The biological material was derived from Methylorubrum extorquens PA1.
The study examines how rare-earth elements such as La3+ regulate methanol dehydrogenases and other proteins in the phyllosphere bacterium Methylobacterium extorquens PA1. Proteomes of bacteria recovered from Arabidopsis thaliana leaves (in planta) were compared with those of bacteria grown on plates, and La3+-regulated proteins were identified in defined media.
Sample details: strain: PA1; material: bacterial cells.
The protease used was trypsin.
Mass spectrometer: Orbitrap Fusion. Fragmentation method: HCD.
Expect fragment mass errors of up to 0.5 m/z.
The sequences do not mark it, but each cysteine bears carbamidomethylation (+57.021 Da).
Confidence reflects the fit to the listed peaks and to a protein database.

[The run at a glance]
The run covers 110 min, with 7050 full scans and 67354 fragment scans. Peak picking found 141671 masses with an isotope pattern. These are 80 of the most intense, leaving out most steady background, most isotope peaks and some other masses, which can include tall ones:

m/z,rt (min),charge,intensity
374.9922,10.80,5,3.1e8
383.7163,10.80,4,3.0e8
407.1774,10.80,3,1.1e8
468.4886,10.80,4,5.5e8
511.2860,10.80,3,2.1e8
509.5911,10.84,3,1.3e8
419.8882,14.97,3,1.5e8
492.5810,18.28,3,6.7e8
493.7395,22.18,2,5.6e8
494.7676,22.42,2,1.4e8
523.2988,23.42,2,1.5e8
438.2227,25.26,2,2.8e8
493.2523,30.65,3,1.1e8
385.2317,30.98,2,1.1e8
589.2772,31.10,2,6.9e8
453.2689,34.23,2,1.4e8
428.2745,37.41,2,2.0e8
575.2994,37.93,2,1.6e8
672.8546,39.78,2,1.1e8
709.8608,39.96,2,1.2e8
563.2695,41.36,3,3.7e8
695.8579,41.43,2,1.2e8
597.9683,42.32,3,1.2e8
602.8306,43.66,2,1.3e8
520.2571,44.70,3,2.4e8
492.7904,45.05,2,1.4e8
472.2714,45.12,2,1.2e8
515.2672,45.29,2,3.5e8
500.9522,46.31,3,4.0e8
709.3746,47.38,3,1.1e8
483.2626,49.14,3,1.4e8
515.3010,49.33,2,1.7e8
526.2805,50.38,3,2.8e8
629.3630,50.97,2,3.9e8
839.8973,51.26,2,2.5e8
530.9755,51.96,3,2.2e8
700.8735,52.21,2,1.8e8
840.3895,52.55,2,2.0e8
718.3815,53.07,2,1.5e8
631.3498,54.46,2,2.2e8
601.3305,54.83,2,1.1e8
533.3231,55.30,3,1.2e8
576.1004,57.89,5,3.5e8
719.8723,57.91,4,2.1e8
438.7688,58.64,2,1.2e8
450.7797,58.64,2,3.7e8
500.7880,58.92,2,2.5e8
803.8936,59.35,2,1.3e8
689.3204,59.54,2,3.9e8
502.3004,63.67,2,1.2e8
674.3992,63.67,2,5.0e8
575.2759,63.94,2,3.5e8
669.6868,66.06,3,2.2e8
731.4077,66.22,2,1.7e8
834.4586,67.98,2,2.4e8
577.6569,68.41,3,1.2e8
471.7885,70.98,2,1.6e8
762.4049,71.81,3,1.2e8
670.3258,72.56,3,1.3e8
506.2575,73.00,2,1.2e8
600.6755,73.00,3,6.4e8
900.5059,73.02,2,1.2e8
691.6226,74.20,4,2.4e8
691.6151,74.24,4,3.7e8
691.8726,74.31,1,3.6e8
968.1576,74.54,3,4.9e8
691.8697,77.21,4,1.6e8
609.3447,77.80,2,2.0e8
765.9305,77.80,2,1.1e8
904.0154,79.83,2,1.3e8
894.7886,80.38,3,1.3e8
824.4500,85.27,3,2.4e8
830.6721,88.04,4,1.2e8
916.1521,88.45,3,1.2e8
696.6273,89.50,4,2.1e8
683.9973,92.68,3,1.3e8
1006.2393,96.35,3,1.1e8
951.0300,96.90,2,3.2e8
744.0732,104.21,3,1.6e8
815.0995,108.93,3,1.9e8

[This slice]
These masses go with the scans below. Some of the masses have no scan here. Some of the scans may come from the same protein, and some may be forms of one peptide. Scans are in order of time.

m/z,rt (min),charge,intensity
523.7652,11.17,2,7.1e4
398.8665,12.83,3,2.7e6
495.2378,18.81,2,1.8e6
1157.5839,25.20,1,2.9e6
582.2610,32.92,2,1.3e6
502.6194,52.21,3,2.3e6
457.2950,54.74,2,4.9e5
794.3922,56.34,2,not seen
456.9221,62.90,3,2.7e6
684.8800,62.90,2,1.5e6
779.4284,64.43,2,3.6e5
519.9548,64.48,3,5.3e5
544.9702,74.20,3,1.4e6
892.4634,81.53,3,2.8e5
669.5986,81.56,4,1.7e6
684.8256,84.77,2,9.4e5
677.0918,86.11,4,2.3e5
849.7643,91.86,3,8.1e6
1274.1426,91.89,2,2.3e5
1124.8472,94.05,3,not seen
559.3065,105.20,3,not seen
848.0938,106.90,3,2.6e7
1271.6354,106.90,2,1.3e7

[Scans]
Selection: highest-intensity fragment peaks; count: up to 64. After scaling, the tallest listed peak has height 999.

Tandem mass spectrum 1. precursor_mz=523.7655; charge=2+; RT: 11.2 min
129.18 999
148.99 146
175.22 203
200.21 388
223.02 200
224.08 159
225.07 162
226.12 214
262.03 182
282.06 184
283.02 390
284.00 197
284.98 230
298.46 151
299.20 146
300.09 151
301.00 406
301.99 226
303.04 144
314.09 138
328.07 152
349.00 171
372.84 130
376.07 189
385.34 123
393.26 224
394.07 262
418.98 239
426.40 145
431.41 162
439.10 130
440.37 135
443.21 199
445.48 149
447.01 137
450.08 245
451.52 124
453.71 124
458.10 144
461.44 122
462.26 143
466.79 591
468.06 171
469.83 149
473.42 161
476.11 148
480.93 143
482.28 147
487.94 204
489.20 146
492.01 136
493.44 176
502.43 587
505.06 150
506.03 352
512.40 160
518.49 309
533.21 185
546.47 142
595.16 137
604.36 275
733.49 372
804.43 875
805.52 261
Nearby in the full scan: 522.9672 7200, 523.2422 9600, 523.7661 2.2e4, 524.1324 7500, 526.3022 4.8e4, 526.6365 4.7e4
Assignment: (+43.01)-AKAEAAAESR (probable, 85%)
Fragment matches: 175.22 = y1, 225.07 = b2-H2O, 226.12 = b2-NH3, 262.03 = y2, 314.09 = b3, 443.21 = b4, 462.26 = y4, 466.79 = y9++, 533.21 = y5, 604.36 = y6, 733.49 = y7, 804.43 = y8, 805.52 = y8 iso1

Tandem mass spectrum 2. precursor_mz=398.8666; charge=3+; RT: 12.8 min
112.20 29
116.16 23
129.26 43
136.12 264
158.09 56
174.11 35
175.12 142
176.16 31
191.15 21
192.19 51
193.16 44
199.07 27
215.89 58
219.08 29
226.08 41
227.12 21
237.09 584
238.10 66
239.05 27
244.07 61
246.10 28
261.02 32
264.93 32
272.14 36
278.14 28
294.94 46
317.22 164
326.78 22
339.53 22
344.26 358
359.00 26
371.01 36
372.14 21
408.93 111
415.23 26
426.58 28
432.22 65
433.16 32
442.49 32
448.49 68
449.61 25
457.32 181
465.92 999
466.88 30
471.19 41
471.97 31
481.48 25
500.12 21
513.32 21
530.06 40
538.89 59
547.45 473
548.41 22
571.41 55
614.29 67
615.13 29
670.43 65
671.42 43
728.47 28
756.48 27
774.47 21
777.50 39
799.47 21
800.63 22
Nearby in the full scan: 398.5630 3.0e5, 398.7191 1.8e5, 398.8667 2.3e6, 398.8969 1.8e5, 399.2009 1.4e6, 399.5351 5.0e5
Assignment: TYNEVRDAAR (secure, 99%)
Fragment matches: 136.12 = immonium Y, 175.12 = y1, 237.09 = a2, 246.10 = y2, 317.22 = y3, 344.26 = y6++, 408.93 = y7++, 432.22 = y4, 465.92 = y8++, 547.45 = y9++

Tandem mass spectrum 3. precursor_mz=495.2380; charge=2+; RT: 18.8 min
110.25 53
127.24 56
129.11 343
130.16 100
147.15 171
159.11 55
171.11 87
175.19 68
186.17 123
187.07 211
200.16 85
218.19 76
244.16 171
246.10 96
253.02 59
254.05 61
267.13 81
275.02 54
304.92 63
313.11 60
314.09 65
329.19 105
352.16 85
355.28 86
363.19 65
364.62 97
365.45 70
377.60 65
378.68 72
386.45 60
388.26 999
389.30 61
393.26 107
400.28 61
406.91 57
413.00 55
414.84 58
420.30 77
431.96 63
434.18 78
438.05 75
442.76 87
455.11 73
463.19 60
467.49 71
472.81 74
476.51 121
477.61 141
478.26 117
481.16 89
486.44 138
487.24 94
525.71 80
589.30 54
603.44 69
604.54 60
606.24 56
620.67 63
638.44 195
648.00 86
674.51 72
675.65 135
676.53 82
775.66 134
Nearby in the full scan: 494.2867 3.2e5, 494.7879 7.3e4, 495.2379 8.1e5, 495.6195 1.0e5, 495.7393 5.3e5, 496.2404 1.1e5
Assignment: DVHEYQAK (secure, 99%)
Fragment matches: 110.25 = immonium H, 129.11 = y1-H2O, 147.15 = y1, 187.07 = a2, 200.16 = y2-H2O, 218.19 = y2, 329.19 = y3-NH3, 352.16 = b3, 388.26 = y6++, 463.19 = b4-H2O, 481.16 = b4, 486.44 = parent-H2O++, 638.44 = y5, 775.66 = y6

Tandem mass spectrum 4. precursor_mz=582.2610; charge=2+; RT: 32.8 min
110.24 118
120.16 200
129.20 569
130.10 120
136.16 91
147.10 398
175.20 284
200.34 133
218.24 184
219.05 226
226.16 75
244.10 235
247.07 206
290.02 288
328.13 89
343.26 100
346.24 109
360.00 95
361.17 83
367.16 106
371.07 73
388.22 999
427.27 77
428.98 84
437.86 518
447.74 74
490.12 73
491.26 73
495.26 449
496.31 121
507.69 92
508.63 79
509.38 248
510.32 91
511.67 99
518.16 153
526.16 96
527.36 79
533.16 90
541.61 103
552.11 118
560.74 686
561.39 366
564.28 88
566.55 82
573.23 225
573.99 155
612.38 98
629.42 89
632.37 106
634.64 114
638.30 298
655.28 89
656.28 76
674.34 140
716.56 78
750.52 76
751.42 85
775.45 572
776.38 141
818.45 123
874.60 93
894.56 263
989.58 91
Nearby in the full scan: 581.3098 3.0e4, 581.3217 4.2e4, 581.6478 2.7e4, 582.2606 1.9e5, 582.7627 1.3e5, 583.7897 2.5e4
Relative to scan 3, the neutral mass is about 174.05 Da heavier. Shared peaks include scan 3's y2, y5, y6 and y6++. Moved by the same mass: that scan's b3 to 526.16 (b4 here), b4 to 655.28 (b5 here).
Assignment: (+43.01)-MDVHEYQAK (probable, 85%)
Fragment matches: 110.24 = immonium H, 129.20 = y1-H2O, 136.16 = immonium Y, 147.10 = y1 or a1, 175.20 = b1, 218.24 = y2, 290.02 = b2, 346.24 = y3, 371.07 = b3-H2O, 388.22 = y6++, 437.86 = y7++, 495.26 = y8++, 509.38 = y4, 510.32 = y4 iso1, 526.16 = b4, 573.23 = parent-H2O++, 638.30 = y5, 655.28 = b5, 775.45 = y6, 776.38 = y6 iso1, 818.45 = b6, 874.60 = y7, 989.58 = y8

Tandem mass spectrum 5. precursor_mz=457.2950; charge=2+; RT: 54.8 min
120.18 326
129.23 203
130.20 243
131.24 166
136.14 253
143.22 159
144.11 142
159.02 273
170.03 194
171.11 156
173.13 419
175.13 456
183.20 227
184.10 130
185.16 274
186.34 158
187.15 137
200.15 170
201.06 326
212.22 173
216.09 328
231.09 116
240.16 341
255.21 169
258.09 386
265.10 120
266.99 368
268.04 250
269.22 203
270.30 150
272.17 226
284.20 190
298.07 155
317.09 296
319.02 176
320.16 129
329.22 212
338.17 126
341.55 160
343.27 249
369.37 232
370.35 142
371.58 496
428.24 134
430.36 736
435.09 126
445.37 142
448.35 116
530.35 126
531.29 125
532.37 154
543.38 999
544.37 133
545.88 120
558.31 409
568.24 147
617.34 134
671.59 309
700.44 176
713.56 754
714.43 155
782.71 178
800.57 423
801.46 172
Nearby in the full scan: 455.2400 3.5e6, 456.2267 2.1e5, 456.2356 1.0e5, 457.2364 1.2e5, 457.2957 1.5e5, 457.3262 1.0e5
Assignment: LSGLLIAAR (secure, 99%)
Fragment matches: 173.13 = a2, 175.13 = y1, 183.20 = b2-H2O, 201.06 = b2, 216.09 = y4++, 240.16 = b3-H2O, 258.09 = b3, 317.09 = y3, 430.36 = y4, 448.35 = parent-H2O++, 543.38 = y5, 544.37 = y5 iso1, 713.56 = y7, 714.43 = y7 iso1, 800.57 = y8, 801.46 = y8 iso1

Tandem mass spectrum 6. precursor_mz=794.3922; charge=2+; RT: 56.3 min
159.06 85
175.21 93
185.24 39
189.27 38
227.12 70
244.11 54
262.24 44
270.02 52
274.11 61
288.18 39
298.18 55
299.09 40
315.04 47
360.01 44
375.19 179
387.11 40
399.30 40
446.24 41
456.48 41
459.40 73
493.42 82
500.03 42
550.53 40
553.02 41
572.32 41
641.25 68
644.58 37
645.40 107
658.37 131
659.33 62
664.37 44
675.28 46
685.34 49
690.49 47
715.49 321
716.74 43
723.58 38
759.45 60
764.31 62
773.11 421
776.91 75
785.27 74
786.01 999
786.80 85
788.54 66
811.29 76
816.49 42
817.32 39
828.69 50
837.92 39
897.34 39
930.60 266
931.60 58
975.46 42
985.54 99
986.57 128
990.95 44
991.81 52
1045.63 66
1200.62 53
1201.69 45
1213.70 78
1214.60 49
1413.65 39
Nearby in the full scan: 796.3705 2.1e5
Assignment: (+43.01)-DRVEDLAANADLSR (probable, 85%)
Fragment matches: 159.06 = b1, 175.21 = y1, 262.24 = y2, 298.18 = b2-NH3, 375.19 = y3, 641.25 = b5-NH3, 658.37 = b5, 659.33 = b5 iso1, 675.28 = y6, 715.49 = y13++, 930.60 = y9, 931.60 = y9 iso1, 1045.63 = y10, 1213.70 = b11, 1214.60 = b11 iso1, 1413.65 = b13

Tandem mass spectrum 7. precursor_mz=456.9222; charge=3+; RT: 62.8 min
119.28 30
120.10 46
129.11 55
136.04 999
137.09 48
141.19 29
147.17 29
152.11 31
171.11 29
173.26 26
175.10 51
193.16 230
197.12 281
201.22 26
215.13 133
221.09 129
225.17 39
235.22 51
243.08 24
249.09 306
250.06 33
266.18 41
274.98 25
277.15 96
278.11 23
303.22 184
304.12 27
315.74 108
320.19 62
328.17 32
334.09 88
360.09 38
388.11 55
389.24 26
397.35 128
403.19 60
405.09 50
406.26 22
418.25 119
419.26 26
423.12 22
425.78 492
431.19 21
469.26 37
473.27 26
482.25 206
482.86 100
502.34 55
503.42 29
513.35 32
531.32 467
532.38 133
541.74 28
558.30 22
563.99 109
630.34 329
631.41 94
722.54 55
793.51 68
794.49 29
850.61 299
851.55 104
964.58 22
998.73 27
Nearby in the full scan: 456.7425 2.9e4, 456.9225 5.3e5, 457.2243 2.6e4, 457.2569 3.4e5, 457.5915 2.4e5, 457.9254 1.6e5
Assignment: ELYLGYVLDRK (secure, 99%)
Fragment matches: 129.11 = y1-H2O, 136.04 = immonium Y, 147.17 = y1, 152.11 = y2++, 215.13 = a2, 225.17 = b2-H2O, 243.08 = b2, 266.18 = y4++, 303.22 = y2, 315.74 = y5++, 397.35 = y6++, 418.25 = y3, 419.26 = y3 iso1, 425.78 = y7++, 482.25 = y8++, 513.35 = y4-H2O, 531.32 = y4, 532.38 = y4 iso1, 558.30 = b5-H2O, 563.99 = y9++, 630.34 = y5, 631.41 = y5 iso1, 793.51 = y6, 794.49 = y6 iso1, 850.61 = y7, 851.55 = y7 iso1

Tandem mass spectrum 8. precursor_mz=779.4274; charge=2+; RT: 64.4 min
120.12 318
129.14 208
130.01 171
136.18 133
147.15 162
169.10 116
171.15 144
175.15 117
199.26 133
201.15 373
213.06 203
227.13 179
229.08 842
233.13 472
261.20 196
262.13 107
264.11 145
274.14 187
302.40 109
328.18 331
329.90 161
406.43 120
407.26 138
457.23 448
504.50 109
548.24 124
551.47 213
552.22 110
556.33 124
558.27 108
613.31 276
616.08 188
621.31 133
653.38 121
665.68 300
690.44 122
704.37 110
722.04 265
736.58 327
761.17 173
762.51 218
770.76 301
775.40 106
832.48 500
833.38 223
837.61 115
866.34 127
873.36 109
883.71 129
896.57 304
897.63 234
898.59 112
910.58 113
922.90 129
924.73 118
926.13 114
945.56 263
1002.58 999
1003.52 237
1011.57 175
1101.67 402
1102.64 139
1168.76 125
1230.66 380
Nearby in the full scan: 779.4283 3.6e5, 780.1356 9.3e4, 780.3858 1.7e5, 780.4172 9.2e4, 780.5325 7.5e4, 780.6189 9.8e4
Assignment: DLVEVGIGLTREEK (secure, 99%)
Fragment matches: 129.14 = y1-H2O, 147.15 = y1, 201.15 = a2, 229.08 = b2, 328.18 = b3, 457.23 = b4, 551.47 = y10++, 556.33 = b5, 613.31 = b6, 616.08 = y11++, 665.68 = y12++, 722.04 = y13++, 770.76 = parent-H2O++, 775.40 = y6, 832.48 = y7, 833.38 = y7 iso1, 896.57 = b9, 945.56 = y8, 1002.58 = y9, 1003.52 = y9 iso1, 1101.67 = y10, 1102.64 = y10 iso1, 1230.66 = y11

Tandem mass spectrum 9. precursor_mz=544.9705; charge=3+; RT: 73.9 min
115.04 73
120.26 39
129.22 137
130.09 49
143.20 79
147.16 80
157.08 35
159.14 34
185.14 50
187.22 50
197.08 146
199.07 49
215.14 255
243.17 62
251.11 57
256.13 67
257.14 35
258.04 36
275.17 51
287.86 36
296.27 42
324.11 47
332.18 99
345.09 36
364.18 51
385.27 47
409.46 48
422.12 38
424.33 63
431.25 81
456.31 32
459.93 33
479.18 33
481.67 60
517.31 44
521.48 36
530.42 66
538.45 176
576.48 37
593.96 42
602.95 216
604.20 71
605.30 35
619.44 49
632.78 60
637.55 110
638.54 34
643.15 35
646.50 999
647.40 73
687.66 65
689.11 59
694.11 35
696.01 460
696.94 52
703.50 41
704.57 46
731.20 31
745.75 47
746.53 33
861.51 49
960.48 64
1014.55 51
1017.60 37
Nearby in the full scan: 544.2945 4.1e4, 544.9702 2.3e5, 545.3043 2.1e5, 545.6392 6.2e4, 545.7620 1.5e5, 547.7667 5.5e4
Assignment: EIVSELDRFIVGQK (secure, 99%)
Fragment matches: 129.22 = y1-H2O or y2-H2O++, 147.16 = y1, 215.14 = a2 or b4++, 243.17 = b2, 275.17 = y2, 332.18 = y3, 424.33 = y7++, 431.25 = y4, 538.45 = y9++, 602.95 = y10++, 637.55 = y11-H2O++, 646.50 = y11++, 696.01 = y12++

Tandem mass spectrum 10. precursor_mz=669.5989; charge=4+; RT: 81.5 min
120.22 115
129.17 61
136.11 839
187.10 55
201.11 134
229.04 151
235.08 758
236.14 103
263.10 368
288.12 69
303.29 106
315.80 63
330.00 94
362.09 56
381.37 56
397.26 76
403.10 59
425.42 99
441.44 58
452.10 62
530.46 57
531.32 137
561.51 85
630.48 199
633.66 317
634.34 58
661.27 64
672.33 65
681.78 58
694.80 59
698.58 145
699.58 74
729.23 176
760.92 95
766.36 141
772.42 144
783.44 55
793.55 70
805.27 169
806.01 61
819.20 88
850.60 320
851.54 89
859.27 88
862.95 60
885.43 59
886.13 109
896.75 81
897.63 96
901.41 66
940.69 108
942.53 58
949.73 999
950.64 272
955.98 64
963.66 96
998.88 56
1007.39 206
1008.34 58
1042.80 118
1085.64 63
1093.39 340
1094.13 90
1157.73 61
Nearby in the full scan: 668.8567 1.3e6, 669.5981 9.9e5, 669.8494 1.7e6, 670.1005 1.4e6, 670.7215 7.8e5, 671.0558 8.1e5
Against scan 7, the neutral mass is about 1306.62 Da heavier. The peaks in common include that scan's y2, y4, y5, y5++, y6, y6++ and y7.
Assignment: VYVETADPFERELYLGYVLDRK (secure, 99%)
Fragment matches: 120.22 = immonium F, 129.17 = y1-H2O, 136.11 = immonium Y, 235.08 = a2, 263.10 = b2, 303.29 = y2, 315.80 = y5++, 362.09 = b3, 397.26 = y6++, 531.32 = y4, 630.48 = y5, 633.66 = y15+++, 729.23 = y18+++, 766.36 = b13-H2O++ or y19-H2O+++, 772.42 = y19+++, 793.55 = y6, 805.27 = y20+++, 850.60 = y7, 851.54 = y7 iso1, 940.69 = y15-H2O++, 949.73 = y15++, 963.66 = y8, 1007.39 = y16++, 1042.80 = y17++, 1093.39 = y18++, 1157.73 = y19++

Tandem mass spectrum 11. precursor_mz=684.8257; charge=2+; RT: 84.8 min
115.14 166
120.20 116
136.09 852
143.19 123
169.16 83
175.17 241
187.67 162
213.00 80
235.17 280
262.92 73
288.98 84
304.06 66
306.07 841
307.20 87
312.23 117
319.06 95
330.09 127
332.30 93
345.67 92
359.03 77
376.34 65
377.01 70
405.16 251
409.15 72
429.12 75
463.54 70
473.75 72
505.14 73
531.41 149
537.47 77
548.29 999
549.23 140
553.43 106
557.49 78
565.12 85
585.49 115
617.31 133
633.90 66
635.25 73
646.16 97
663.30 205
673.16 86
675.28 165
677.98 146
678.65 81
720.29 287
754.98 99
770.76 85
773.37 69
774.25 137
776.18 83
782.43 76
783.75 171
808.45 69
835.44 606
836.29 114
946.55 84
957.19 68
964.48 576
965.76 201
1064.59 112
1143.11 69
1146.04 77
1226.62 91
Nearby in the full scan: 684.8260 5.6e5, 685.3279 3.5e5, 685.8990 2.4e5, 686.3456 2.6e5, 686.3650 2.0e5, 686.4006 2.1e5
Assignment: (+43.01)-VYVETADPFER (probable, 90%)
Fragment matches: 115.14 = a1, 120.20 = immonium F, 136.09 = immonium Y, 143.19 = b1, 175.17 = y1, 304.06 = y2, 306.07 = b2, 332.30 = y5++, 405.16 = b3, 473.75 = y8-H2O++, 548.29 = y4, 549.23 = y4 iso1, 617.31 = b5-H2O, 635.25 = b5, 663.30 = y5, 835.44 = y7, 836.29 = y7 iso1, 964.48 = y8, 1226.62 = y10

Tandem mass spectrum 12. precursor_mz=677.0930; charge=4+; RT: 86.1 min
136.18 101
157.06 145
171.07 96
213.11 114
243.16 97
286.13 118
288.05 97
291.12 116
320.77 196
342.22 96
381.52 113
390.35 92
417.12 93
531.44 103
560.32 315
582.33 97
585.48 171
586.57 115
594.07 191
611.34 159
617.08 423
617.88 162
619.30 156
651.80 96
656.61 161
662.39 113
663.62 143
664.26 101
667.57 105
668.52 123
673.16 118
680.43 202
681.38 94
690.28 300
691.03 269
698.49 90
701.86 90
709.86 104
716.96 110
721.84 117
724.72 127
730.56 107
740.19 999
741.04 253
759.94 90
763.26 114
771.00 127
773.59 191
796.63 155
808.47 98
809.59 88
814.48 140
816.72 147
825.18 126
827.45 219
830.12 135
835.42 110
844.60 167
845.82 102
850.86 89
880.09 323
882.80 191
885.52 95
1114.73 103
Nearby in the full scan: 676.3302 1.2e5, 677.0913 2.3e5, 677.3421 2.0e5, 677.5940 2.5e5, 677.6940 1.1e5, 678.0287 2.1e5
Assignment: EAIREVEDN(+0.98)GIVFLDEIDKICAR (probable, 90%)
Fragment matches: 157.06 = y1-H2O, 286.13 = a3, 560.32 = y9++, 582.33 = b5-NH3, 617.08 = y10++, 680.43 = b6-H2O, 681.38 = b6-H2O iso1, 690.28 = y11++, 698.49 = b6, 740.19 = y12++, 796.63 = y13++, 825.18 = y14++, 827.45 = b7, 882.80 = y15++

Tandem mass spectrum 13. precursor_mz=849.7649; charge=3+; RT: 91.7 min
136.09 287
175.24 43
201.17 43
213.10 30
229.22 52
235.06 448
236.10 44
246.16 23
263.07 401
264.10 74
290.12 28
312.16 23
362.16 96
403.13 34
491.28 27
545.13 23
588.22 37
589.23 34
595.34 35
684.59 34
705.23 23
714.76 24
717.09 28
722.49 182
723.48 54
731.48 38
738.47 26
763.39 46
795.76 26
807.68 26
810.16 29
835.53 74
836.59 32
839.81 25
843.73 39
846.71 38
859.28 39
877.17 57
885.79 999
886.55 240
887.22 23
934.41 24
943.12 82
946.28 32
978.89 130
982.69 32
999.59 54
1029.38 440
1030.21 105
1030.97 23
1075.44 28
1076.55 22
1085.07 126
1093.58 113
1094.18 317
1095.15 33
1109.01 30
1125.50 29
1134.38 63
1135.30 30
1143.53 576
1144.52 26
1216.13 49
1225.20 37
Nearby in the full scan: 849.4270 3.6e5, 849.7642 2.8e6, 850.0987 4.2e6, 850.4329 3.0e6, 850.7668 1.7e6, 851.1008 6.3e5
Against scan 10, this peptide measures about 128.09 Da lighter. Recurring here: scan 10's b2 and b3. Shifted by that mass, divided by the ion's charge: scan 10's y2 to 175.24 (y1 here), y4 to 403.13 (y3 here), y7 to 722.49 (y6 here), y8 to 835.53 (y7 here), y15++ to 885.79 (y14++ here).
Assignment: VYVETADPFERELYLGYVLDR (secure, 99%)
Fragment matches: 136.09 = immonium Y, 175.24 = y1, 235.06 = a2, 263.07 = b2, 290.12 = y2, 362.16 = b3, 403.13 = y3, 491.28 = b4, 722.49 = y6, 723.48 = y6 iso1, 763.39 = y12++, 835.53 = y7, 836.59 = y7 iso1, 885.79 = y14++, 943.12 = y15++, 978.89 = y16++, 1029.38 = y17++, 1093.58 = y18++ or y9-H2O, 1143.53 = y19++

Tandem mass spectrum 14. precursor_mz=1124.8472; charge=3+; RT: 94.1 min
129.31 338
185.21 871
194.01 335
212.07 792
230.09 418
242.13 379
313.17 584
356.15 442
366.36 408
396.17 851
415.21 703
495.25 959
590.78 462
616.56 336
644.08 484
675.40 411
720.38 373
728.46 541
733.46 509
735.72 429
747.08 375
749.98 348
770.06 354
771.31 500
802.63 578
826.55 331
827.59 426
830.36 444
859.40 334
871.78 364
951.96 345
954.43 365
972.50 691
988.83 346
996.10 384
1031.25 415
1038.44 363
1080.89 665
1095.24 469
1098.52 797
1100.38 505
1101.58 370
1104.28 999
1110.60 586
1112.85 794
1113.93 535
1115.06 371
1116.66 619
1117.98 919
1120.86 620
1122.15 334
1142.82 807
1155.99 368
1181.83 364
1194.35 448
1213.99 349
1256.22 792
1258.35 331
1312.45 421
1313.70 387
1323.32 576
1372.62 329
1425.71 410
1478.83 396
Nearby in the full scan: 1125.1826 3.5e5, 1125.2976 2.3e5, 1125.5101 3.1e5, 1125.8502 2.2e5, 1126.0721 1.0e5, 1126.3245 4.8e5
Assignment: ALQTVDSFGAVDADTDDLLLDCFQDHEAYK (probable, 90%)
Fragment matches: 185.21 = b2, 313.17 = b3, 954.43 = y25+++, 1031.25 = b20++, 1142.82 = y19++, 1256.22 = y22++, 1312.45 = y10, 1425.71 = y11

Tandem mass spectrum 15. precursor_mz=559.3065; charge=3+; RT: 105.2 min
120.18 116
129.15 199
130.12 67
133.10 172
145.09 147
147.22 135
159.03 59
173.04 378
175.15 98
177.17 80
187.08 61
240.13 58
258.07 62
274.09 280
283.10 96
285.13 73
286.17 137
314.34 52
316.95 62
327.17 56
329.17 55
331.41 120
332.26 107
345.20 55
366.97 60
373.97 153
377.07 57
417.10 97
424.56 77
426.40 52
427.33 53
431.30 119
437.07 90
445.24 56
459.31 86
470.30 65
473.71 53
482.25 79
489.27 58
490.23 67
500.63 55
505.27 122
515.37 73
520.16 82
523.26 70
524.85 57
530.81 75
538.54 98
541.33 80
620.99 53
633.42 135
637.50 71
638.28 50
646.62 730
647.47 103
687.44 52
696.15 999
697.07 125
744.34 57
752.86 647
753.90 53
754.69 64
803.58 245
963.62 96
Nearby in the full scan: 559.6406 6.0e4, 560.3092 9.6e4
Against scan 9, the neutral mass is about 43.01 Da heavier. The peaks in common include scan 9's y1, y3, y4, y9++, y11++ and y12++. Shifted by that mass: scan 9's b2 to 286.17.
Assignment: (+43.01)-EIVSELDRFIVGQK (probable, 90%)
Fragment matches: 120.18 = immonium F, 129.15 = y1-H2O, 145.09 = a1, 147.22 = y1, 173.04 = b1, 286.17 = b2, 332.26 = y3, 431.30 = y4, 538.54 = y9++, 646.62 = y11++, 696.15 = y12++, 752.86 = y13++

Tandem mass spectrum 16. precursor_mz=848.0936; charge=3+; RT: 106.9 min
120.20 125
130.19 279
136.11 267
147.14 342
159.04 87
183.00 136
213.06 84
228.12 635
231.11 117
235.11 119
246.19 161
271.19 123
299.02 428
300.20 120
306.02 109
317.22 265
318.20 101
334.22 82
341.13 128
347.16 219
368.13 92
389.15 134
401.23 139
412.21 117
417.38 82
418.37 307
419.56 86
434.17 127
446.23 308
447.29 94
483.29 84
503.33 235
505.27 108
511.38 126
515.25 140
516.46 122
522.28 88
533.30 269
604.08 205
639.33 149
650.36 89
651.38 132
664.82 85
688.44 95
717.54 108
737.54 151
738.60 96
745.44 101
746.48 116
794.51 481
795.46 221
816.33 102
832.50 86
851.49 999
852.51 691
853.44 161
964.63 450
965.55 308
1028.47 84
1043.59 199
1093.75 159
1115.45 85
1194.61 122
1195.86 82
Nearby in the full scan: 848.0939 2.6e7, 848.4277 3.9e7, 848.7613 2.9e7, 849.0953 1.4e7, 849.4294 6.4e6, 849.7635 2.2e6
Assignment: GAVAFSPDQAVYAATELGGSFWAVK (secure, 99%)
Fragment matches: 120.20 = immonium F, 136.11 = immonium Y, 147.14 = y1, 159.04 = immonium W, 228.12 = b3, 246.19 = y2, 271.19 = a4, 317.22 = y3, 446.23 = b5, 447.29 = b5 iso1, 503.33 = y4, 505.27 = a6, 515.25 = b6-H2O, 533.30 = b6, 604.08 = b12++, 639.33 = b13++, 650.36 = y5, 737.54 = y6, 745.44 = b8, 794.51 = y7, 795.46 = y7 iso1, 851.49 = y8, 852.51 = y8 iso1, 964.63 = y9, 965.55 = y9 iso1, 1043.59 = b11, 1194.61 = y11

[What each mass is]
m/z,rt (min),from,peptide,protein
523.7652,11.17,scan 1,(+43.01)-AKAEAAAESR,hslU
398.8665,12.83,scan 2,TYNEVRDAAR,mtkA
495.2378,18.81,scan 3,DVHEYQAK,mtkA
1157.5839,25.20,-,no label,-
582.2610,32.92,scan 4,(+43.01)-MDVHEYQAK,mtkA
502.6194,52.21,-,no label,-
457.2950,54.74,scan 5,LSGLLIAAR,ATPase (A0AAX3WJN0)
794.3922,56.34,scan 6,(+43.01)-DRVEDLAANADLSR,hslU
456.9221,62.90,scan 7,ELYLGYVLDRK,mtkA
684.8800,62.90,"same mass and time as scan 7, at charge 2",ELYLGYVLDRK,mtkA
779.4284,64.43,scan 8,DLVEVGIGLTREEK,hslU
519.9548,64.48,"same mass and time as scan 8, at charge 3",DLVEVGIGLTREEK,hslU
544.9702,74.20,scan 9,EIVSELDRFIVGQK,hslU
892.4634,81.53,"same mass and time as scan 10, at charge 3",VYVETADPFERELYLGYVLDRK,mtkA
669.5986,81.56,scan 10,VYVETADPFERELYLGYVLDRK,mtkA
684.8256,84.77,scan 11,(+43.01)-VYVETADPFER,mtkA
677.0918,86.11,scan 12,EAIREVEDN(+0.98)GIVFLDEIDKICAR,hslU
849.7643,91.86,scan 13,VYVETADPFERELYLGYVLDR,mtkA
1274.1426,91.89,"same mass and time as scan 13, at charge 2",VYVETADPFERELYLGYVLDR,mtkA
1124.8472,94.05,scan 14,ALQTVDSFGAVDADTDDLLLDCFQDHEAYK,ATPase (A0AAX3WJN0)
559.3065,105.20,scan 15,(+43.01)-EIVSELDRFIVGQK,hslU
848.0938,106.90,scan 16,GAVAFSPDQAVYAATELGGSFWAVK,mtkA
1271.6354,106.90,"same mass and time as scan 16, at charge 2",GAVAFSPDQAVYAATELGGSFWAVK,mtkA

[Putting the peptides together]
- Scans 1, 6, 8, 9, 12 and 15: 5 peptides of ATP-dependent protease ATPase subunit HslU (hslU, A9W0F3, Methylorubrum extorquens). These scans cover residues 8-21, 102-115, 121-130, 236-258 and 421-434 of its 437 residues.
- Scans 2, 3, 4, 7, 10, 11, 13 and 16: 8 peptides of Succinate--CoA ligase [ADP-forming] subunit beta (mtkA, A0A1S1P402, Methylorubrum extorquens). These scans cover residues 1-9, 22-46, 65-74 and 96-117 of its 390 residues.
- Scans 5 and 14: 2 peptides of ATPase (KEC54_00655, A0AAX3WJN0, Methylorubrum extorquens). These scans cover residues 2-31 and 227-235 of its 514 residues.